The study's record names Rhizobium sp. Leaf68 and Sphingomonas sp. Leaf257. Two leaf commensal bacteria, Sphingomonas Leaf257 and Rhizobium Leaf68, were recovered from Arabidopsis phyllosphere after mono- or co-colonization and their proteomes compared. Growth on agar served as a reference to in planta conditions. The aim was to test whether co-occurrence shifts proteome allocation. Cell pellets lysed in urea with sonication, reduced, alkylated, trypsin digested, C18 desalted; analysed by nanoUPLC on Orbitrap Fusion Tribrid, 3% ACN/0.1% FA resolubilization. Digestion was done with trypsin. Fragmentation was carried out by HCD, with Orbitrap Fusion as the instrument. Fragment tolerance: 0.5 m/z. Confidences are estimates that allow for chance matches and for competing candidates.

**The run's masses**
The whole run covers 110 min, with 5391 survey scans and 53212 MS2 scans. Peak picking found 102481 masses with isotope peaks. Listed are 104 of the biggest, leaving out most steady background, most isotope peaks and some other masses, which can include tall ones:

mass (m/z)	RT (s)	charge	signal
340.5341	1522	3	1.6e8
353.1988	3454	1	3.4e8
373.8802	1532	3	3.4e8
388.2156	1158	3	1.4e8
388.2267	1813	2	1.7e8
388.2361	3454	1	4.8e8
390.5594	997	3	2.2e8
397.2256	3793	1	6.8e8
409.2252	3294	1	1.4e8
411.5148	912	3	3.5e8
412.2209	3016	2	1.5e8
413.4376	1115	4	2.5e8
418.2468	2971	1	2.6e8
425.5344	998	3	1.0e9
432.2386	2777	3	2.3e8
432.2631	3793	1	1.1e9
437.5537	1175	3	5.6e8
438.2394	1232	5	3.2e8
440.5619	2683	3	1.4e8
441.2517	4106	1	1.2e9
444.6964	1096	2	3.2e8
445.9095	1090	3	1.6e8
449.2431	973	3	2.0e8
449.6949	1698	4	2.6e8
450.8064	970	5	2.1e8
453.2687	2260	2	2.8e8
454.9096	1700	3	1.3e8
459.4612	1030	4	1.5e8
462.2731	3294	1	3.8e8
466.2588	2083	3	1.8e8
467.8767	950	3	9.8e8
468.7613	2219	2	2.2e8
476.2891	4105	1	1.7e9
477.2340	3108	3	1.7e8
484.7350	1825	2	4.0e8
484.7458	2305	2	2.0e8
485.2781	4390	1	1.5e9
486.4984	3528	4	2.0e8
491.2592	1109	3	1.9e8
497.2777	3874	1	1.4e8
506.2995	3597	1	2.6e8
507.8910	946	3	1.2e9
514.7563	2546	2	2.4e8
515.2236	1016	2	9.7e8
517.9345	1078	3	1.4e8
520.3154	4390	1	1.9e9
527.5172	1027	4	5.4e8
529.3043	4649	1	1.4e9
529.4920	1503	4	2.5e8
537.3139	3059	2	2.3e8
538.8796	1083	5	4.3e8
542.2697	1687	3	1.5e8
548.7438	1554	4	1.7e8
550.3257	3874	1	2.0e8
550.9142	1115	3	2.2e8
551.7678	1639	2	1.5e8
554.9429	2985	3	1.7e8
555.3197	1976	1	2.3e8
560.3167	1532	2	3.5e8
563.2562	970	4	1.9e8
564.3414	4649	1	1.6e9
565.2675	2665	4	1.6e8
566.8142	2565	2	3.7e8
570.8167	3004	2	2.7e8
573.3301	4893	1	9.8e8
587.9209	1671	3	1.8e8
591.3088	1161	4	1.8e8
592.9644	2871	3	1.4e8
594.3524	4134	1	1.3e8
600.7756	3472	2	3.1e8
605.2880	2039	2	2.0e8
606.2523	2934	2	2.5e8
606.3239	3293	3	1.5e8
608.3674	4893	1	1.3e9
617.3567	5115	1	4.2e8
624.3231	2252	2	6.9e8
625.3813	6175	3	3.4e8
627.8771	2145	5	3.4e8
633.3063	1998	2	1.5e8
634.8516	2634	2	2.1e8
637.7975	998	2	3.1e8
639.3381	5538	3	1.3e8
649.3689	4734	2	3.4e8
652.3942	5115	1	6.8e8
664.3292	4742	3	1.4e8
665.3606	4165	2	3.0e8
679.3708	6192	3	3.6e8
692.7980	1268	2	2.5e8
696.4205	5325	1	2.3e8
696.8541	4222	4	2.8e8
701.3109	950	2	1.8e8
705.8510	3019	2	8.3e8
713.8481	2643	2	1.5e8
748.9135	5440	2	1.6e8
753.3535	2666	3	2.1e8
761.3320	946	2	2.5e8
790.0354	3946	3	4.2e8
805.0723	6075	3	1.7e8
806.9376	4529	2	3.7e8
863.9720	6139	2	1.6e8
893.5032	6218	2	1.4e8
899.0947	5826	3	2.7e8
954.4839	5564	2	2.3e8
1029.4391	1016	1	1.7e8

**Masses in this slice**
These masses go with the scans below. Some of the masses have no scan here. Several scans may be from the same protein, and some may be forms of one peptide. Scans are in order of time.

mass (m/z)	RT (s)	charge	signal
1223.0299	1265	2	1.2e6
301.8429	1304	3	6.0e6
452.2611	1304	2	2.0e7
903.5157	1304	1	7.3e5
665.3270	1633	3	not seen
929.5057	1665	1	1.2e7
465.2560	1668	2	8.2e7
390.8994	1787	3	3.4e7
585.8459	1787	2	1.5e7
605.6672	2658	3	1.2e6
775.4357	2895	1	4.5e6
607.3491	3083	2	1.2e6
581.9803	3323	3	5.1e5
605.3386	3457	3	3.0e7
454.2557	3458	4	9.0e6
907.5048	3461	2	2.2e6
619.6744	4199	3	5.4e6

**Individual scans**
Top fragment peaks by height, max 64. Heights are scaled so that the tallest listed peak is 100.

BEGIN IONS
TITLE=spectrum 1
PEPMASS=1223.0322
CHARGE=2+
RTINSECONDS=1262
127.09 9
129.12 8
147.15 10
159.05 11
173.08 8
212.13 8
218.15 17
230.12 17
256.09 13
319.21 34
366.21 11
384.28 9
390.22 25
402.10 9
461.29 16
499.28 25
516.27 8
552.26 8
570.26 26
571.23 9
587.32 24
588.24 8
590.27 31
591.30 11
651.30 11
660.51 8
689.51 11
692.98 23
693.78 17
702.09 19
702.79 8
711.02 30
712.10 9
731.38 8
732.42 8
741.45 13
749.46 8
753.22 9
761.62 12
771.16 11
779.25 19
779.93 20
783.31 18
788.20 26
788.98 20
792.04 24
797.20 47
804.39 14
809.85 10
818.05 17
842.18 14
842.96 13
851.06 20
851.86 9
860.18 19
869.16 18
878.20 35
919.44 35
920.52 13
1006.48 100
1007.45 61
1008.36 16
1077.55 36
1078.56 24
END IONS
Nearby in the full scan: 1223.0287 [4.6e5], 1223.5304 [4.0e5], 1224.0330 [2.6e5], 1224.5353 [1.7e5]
Peak assignments: none made
Suggested sequence: none found

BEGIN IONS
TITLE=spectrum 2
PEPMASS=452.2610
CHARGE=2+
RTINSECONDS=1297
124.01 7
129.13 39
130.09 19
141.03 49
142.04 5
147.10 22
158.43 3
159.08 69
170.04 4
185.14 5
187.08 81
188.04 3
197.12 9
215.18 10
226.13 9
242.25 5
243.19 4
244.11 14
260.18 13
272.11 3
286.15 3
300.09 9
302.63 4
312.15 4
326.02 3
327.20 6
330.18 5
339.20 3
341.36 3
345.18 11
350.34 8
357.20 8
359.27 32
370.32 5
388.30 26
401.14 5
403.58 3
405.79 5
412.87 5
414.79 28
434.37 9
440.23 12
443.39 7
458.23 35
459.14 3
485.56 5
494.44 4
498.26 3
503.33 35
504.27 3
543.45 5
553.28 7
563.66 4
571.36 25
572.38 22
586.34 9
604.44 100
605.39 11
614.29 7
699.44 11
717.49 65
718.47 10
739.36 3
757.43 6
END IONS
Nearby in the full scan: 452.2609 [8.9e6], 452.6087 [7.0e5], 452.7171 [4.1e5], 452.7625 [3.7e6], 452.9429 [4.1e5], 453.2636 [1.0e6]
Peak assignments: 129.13 [y1-18] | 147.10 [y1] | 159.08 [a2] | 187.08 [b2] | 242.25 [y2-18] | 260.18 [y2] | 272.11 [a3] | 300.09 [b3] | 359.27 [y6(2+)] | 370.32 [y3-18] | 388.30 [y3] | 401.14 [b4] | 414.79 [y7-18(2+)] | 498.26 [b5-18] | 503.33 [y4] | 504.27 [y4 isotope] | 586.34 [y5-18] | 604.44 [y5] | 605.39 [y5 isotope] | 699.44 [y6-18] | 717.49 [y6] | 718.47 [y6 isotope] | 739.36 [b7-18] | 757.43 [b7]
Suggested sequence: GELTDKIK
Conf.: 99%
Runners-up: -

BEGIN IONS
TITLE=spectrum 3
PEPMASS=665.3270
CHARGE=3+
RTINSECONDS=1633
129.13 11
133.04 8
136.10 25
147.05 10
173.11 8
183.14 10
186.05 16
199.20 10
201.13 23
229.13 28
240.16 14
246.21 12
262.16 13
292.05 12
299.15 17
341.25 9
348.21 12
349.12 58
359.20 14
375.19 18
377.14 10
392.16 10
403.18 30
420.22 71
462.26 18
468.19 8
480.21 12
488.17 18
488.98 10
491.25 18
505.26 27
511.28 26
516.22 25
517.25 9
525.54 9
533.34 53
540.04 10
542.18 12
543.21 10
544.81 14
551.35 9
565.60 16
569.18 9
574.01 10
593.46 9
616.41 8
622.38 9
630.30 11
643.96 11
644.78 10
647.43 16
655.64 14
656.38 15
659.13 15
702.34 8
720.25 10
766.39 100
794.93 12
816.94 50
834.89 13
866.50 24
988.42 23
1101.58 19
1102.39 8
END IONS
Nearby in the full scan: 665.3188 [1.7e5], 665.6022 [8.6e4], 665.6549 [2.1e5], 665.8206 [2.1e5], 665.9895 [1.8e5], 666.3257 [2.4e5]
Peak assignments: none made
Suggested sequence: no confident match

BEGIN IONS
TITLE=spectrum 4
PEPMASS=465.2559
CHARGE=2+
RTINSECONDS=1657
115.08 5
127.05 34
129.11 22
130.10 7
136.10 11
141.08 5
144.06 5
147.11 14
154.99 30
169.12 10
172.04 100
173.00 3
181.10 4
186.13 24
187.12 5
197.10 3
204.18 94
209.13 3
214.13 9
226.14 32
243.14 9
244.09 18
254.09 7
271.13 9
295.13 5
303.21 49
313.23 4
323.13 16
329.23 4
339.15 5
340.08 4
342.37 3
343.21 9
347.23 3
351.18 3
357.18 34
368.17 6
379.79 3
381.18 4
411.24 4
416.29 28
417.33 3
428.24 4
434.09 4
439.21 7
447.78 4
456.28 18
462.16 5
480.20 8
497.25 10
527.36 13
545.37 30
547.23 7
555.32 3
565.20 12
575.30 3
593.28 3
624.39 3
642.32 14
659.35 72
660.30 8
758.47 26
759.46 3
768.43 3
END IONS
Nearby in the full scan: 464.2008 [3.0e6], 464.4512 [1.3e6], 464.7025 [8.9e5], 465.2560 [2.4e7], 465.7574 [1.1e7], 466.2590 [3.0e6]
Peak assignments: 129.11 [y1-18] | 144.06 [a2] | 147.11 [y1] | 154.99 [b2-17] | 172.04 [b2] | 186.13 [y2-18] | 204.18 [y2] | 243.14 [a3] | 254.09 [b3-17] | 271.13 [b3] | 303.21 [y3] | 368.17 [b4-17] | 379.79 [y7(2+)] | 416.29 [y4] | 417.33 [y4 isotope] | 456.28 [p-18(2+)] | 497.25 [b5-17] | 527.36 [y5-18] | 545.37 [y5] | 642.32 [y6-17] | 659.35 [y6] | 660.30 [y6 isotope] | 758.47 [y7] | 759.46 [y7 isotope]
Suggested sequence: GNVNELVGK
Conf.: 99%
Runners-up: -

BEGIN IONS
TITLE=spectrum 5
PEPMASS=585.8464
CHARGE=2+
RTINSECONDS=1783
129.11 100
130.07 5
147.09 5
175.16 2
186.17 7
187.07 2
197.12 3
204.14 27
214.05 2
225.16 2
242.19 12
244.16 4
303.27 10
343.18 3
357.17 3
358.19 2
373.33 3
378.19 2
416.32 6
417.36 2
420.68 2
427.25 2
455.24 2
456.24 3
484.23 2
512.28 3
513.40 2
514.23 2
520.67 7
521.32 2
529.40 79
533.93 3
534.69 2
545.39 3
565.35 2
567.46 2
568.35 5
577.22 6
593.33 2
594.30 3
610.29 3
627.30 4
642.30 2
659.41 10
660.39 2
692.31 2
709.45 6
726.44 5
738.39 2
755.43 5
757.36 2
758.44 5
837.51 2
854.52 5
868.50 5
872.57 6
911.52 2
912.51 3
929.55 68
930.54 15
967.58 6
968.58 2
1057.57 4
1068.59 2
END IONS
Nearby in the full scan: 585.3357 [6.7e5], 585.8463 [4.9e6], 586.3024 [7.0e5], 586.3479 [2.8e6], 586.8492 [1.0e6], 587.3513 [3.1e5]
Against scan 4, this peptide measures about 241.18 Da heavier. Recurring here: scan 4's y1, y2, y3, y4, y5, y6 and y7. Moved by the same mass: that scan's b3 to 512.28 (b5 here).
Peak assignments: 129.11 [y1-18] | 147.09 [y1] | 186.17 [y2-18] | 204.14 [y2] | 225.16 [b2-17] | 242.19 [b2] | 303.27 [y3] | 416.32 [y4] | 417.36 [y4 isotope] | 512.28 [b5] | 529.40 [y10(2+)] | 545.39 [y5] | 659.41 [y6] | 660.39 [y6 isotope] | 738.39 [b7-17] | 755.43 [b7] | 758.44 [y7] | 854.52 [y8-18] | 868.50 [b8] | 872.57 [y8] | 911.52 [y9-18] | 912.51 [y9-17] | 929.55 [y9] | 930.54 [y9 isotope] | 967.58 [b9] | 968.58 [b9 isotope] | 1057.57 [y10]
Suggested sequence: IKGNVNELVGK
Conf.: 99%
Runners-up: -

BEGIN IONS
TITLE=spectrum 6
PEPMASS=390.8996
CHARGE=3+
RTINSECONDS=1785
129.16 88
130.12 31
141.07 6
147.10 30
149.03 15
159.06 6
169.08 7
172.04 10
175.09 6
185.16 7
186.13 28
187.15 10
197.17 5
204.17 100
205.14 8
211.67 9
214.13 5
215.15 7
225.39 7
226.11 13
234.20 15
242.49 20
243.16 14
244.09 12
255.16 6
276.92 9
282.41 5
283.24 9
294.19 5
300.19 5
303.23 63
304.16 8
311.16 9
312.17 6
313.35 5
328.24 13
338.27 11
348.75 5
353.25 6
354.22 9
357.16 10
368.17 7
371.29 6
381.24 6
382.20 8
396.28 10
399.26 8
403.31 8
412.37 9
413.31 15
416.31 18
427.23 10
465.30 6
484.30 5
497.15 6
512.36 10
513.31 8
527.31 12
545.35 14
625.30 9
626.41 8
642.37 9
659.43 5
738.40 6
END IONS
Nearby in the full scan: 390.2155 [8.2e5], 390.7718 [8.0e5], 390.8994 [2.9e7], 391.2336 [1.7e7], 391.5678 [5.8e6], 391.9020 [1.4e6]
Same neutral mass as scan 5, in a different charge state and at about the same time. The peaks in common include that scan's b5, y1, y2, y3, y4, y5 and y6.
Peak assignments: 129.16 [y1-18] | 147.10 [y1] | 186.13 [y2-18] | 204.17 [y2] | 214.13 [a2] | 303.23 [y3] | 396.28 [b4-17] | 399.26 [y4-17] | 413.31 [b4] | 416.31 [y4] | 465.30 [y9(2+)] | 484.30 [b9(2+)] | 512.36 [b5] | 527.31 [y5-18] | 545.35 [y5] | 642.37 [y6-17] | 659.43 [y6] | 738.40 [b7-17]
Suggested sequence: IKGNVNELVGK
Conf.: 99%
Runners-up: -

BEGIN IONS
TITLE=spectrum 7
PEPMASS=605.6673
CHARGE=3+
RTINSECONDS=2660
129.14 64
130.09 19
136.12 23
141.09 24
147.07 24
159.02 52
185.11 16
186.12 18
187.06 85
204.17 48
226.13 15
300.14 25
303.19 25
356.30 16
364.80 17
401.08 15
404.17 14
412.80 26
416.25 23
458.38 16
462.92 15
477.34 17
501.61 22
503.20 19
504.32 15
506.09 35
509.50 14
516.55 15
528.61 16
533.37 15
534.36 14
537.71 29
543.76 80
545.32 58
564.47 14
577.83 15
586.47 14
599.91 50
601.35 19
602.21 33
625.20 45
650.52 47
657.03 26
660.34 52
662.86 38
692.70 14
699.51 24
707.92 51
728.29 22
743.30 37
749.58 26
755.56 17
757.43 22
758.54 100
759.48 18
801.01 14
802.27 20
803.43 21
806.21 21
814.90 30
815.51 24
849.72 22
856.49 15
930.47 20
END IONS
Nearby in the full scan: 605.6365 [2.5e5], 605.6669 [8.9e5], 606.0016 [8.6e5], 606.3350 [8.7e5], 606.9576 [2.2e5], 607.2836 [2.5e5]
Relative to scan 5, this peptide measures about 644.30 Da heavier. Shared peaks include scan 5's y1, y2, y3, y4 and y5.
Peak assignments: 129.14 [y1-18] | 147.07 [y1] | 159.02 [a2] | 186.12 [y2-18] | 187.06 [b2] | 204.17 [y2] | 300.14 [b3] | 303.19 [y3] | 416.25 [y4] | 462.92 [b9-18(2+)] | 506.09 [y14(3+)] | 543.76 [y15(3+)] | 545.32 [y5] | 586.47 [y11(2+)] | 599.91 [p-18(3+)] | 650.52 [y12(2+)] | 660.34 [y6] | 707.92 [y13(2+)] | 757.43 [b7] | 758.54 [y14(2+)] | 814.90 [y15(2+)] | 930.47 [y9]
Suggested sequence: GELTDKIKGNVN[Deamidated]ELVGK
Conf.: 99%
Runners-up: -

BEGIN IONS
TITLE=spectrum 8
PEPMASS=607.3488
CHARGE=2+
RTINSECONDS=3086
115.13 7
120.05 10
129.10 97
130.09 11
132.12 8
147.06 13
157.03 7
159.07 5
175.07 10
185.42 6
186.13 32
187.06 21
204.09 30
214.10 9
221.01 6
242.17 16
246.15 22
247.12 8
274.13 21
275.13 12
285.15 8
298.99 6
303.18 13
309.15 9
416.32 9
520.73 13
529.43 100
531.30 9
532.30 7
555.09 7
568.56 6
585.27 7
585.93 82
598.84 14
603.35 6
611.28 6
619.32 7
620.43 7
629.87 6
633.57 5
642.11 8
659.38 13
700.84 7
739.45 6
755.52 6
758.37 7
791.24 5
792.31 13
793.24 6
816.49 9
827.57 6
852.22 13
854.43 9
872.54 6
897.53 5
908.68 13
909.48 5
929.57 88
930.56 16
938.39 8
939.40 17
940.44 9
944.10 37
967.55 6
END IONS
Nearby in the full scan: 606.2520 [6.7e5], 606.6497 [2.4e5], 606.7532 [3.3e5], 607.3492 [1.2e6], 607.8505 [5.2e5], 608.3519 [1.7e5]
Against scan 5, this peptide measures about 43.00 Da heavier. Recurring here: that scan's y2, y3, y4, y6, y7, y8, y9 and y10(2+).
Peak assignments: 129.10 [a1] | 147.06 [y1] | 157.03 [b1] | 186.13 [y2-18] | 204.09 [y2] | 303.18 [y3] | 416.32 [y4] | 529.43 [y10(2+)] | 659.38 [y6] | 758.37 [y7] | 854.43 [y8-18] | 872.54 [y8] | 929.57 [y9] | 930.56 [y9 isotope]
Suggested sequence: [Carbamyl]-IKGNVNELVGK
Conf.: 90%
Runners-up: -

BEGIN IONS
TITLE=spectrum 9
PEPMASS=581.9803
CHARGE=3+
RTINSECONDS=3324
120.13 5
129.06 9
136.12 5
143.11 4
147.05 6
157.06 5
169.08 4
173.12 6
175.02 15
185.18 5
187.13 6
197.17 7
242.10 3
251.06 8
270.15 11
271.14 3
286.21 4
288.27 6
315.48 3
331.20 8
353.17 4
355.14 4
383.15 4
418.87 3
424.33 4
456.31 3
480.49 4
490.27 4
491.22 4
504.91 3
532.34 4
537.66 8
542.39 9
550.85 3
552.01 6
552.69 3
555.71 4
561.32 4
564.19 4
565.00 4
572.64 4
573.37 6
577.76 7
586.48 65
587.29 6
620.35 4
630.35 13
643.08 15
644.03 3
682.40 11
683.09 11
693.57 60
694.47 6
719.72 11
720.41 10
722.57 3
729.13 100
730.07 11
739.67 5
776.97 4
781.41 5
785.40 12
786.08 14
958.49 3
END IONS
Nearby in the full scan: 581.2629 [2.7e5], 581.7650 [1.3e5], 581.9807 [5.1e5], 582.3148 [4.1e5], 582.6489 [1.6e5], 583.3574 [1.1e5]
Peak assignments: 147.05 [a2] | 175.02 [b2 or y1] | 270.15 [b3-18] | 288.27 [b3] | 331.20 [y2] | 542.39 [y4-17] | 573.37 [b6] | 586.48 [y10(2+)] | 630.35 [y5] | 643.08 [y11(2+) or b13(2+)] | 693.57 [y12(2+)] | 729.13 [y13(2+)] | 785.40 [b15(2+) or y14(2+)]
Suggested sequence: SSIATLPVTEDAVERR
Conf.: 99%
Runners-up: -

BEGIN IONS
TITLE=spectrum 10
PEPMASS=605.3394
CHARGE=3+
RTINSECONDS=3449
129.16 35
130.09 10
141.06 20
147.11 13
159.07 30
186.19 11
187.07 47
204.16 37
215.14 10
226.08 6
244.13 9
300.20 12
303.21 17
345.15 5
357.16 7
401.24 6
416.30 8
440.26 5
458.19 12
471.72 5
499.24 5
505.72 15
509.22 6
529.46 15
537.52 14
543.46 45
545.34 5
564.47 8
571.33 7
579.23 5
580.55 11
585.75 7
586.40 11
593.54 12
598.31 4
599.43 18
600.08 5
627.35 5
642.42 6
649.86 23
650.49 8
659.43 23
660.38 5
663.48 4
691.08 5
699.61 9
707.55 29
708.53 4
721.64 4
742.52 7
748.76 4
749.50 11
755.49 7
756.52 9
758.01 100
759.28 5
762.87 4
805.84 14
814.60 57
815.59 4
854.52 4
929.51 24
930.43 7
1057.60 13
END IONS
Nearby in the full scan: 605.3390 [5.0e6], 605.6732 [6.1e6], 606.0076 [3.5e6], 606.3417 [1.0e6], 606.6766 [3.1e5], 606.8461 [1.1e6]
Against scan 7, this peptide measures about 0.98 Da lighter. Shared peaks include scan 7's y2, y3, y4, y5, y13(2+), y14(3+), y15(2+) and y15(3+).
Peak assignments: 129.16 [y1-18] | 147.11 [y1] | 159.07 [a2] | 186.19 [y2-18] | 187.07 [b2] | 204.16 [y2] | 300.20 [b3] | 303.21 [y3] | 401.24 [b4] | 416.30 [y4] | 471.72 [b9(2+)] | 505.72 [y14(3+)] | 529.46 [y10(2+)] | 543.46 [y15(3+)] | 545.34 [y5] | 599.43 [p-18(3+)] | 627.35 [b6-17] | 642.42 [y6-17] | 649.86 [y12(2+)] | 659.43 [y6] | 660.38 [y6 isotope] | 707.55 [y13(2+)] | 756.52 [b14(2+)] | 758.01 [y14(2+)] | 814.60 [y15(2+)] | 854.52 [y8-18] | 929.51 [y9] | 930.43 [y9 isotope] | 1057.60 [y10]
Suggested sequence: GELTDKIKGNVNELVGK
Conf.: 99%
Runners-up: -

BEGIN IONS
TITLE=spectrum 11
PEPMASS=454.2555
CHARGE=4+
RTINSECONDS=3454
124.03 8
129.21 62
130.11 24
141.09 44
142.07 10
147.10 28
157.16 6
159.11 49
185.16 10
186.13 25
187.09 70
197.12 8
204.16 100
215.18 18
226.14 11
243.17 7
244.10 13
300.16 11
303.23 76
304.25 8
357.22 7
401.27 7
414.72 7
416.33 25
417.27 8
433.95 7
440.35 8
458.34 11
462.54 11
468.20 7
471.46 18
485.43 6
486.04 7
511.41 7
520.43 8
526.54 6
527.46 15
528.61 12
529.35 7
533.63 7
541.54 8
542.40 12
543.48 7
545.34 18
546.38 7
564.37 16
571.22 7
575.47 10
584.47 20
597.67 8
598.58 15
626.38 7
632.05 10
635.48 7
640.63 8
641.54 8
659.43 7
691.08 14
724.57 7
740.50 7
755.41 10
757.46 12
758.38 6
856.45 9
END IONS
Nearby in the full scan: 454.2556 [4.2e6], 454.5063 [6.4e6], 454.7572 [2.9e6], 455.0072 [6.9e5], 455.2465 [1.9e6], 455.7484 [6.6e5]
The same neutral mass as scan 10, in a different charge state and at about the same time. Shared peaks include scan 10's b3, b4, y1, y2, y3, y4, y5 and y6.
Peak assignments: 129.21 [y1-18] | 147.10 [y1] | 159.11 [a2] | 186.13 [y2-18] | 187.09 [b2] | 204.16 [y2] | 300.16 [b3] | 303.23 [y3] | 401.27 [b4] | 416.33 [y4] | 417.27 [y4 isotope] | 545.34 [y5] | 546.38 [y5 isotope] | 635.48 [b12(2+)] | 659.43 [y6] | 691.08 [b13-18(2+)] | 757.46 [b7]
Suggested sequence: GELTDKIKGNVNELVGK
Conf.: 99%
Runners-up: -

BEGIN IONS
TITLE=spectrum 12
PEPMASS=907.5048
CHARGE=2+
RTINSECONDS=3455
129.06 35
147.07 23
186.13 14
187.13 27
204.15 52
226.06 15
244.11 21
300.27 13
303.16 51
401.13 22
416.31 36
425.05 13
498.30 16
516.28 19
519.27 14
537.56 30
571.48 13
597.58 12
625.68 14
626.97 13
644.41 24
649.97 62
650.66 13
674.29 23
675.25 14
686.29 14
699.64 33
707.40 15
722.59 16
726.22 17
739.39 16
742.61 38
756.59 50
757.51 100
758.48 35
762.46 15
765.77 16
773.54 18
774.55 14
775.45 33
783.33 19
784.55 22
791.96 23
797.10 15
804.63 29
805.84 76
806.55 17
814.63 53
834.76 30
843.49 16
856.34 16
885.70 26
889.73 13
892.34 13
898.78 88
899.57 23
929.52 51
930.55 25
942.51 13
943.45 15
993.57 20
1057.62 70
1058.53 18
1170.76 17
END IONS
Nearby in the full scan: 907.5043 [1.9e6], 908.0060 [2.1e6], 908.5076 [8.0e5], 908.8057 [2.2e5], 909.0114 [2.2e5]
The same neutral mass as scan 10, in a different charge state and at about the same time. Recurring here: scan 10's y2, y3, y4, y9, y10, y12(2+), y13(2+) and y15(2+).
Peak assignments: 129.06 [y1-18] | 147.07 [y1] | 186.13 [y2-18] | 187.13 [b2] | 204.15 [y2] | 300.27 [b3] | 303.16 [y3] | 401.13 [b4] | 416.31 [y4] | 498.30 [b5-18] | 516.28 [b5] | 644.41 [b6] | 649.97 [y12(2+)] | 707.40 [y13(2+)] | 739.39 [b7-18] | 756.59 [b14(2+)] | 757.51 [b7] | 814.63 [y15(2+)] | 834.76 [b16(2+)] | 898.78 [p-18(2+)] | 929.52 [y9] | 930.55 [y9 isotope] | 942.51 [b9] | 1057.62 [y10] | 1058.53 [y10 isotope] | 1170.76 [y11]
Suggested sequence: GELTDKIKGNVNELVGK
Conf.: 99%
Runners-up: -

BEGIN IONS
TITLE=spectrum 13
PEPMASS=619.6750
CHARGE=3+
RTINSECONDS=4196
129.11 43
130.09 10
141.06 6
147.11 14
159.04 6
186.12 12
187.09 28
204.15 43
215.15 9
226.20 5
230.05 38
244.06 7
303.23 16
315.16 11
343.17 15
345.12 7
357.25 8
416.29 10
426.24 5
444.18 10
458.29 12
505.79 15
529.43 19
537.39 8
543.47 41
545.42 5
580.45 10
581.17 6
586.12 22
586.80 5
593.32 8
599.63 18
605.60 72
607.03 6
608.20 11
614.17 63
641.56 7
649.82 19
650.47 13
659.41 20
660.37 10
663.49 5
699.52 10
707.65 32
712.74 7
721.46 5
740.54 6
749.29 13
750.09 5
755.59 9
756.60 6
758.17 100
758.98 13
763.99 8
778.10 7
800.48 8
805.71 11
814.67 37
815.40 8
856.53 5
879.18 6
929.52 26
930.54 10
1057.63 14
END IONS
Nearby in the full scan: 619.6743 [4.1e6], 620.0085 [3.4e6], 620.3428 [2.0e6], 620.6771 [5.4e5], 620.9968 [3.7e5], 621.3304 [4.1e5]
Against scan 10, this peptide measures about 43.01 Da heavier. Shared peaks include that scan's y10, y10(2+), y12(2+), y13(2+), y14(2+), y14(3+), y15(2+) and y15(3+). Shifted by that mass, divided by the ion's charge: scan 10's b2 to 230.05, b3 to 343.17, b4 to 444.18, b14(2+) to 778.10.
Peak assignments: 129.11 [y1-18] | 147.11 [y1] | 186.12 [y2-18] | 187.09 [y2-17] | 204.15 [y2] | 230.05 [b2] | 303.23 [y3] | 315.16 [a3] | 343.17 [b3] | 416.29 [y4] | 426.24 [b4-18] | 444.18 [b4] | 505.79 [y14(3+)] | 529.43 [y10(2+)] | 543.47 [y15(3+)] | 545.42 [y5] | 586.12 [y11(2+)] | 649.82 [y12(2+)] | 659.41 [y6] | 660.37 [y6 isotope] | 707.65 [y13(2+)] | 721.46 [b13(2+)] | 740.54 [y7-18] | 758.17 [y14(2+)] | 778.10 [b14(2+)] | 800.48 [b7] | 805.71 [y15-18(2+)] | 814.67 [y15(2+)] | 879.18 [y16(2+)] | 929.52 [y9] | 930.54 [y9 isotope] | 1057.63 [y10]
Suggested sequence: [Carbamyl]-GELTDKIKGNVNELVGK
Conf.: 85%
Runners-up: -

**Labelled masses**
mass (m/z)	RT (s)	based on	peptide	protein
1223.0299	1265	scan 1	no label	-
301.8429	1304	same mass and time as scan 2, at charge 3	GELTDKIK	CsbD family protein (A0ABU5LSN1)
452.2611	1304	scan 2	GELTDKIK	CsbD family protein (A0ABU5LSN1)
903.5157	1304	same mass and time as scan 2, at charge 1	GELTDKIK	CsbD family protein (A0ABU5LSN1)
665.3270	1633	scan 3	no label	-
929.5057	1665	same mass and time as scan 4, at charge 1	GNVNELVGK	CsbD family protein (A0ABU5LSN1)
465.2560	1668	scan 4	GNVNELVGK	CsbD family protein (A0ABU5LSN1)
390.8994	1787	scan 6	IKGNVNELVGK	CsbD family protein (A0ABU5LSN1)
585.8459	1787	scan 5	IKGNVNELVGK	CsbD family protein (A0ABU5LSN1)
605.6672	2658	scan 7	GELTDKIKGNVN[Deamidated]ELVGK	CsbD family protein (A0ABU5LSN1)
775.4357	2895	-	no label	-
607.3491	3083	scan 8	[Carbamyl]-IKGNVNELVGK	CsbD family protein (A0ABU5LSN1)
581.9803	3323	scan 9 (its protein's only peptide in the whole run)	SSIATLPVTEDAVERR	Sodium:proton antiporter (A0A147HUB4) (rests on one peptide)
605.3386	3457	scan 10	GELTDKIKGNVNELVGK	CsbD family protein (A0ABU5LSN1)
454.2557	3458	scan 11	GELTDKIKGNVNELVGK	CsbD family protein (A0ABU5LSN1)
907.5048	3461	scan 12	GELTDKIKGNVNELVGK	CsbD family protein (A0ABU5LSN1)
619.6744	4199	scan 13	[Carbamyl]-GELTDKIKGNVNELVGK	CsbD family protein (A0ABU5LSN1)

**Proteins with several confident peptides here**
- Scans 2, 4, 5, 6, 7, 8, 10, 11, 12 and 13: 4 peptides of CsbD family protein (N4G62_12995, A0ABU5LSN1, Sphingomonas sanguinis). These scans cover residues 2-18 of its 60 residues.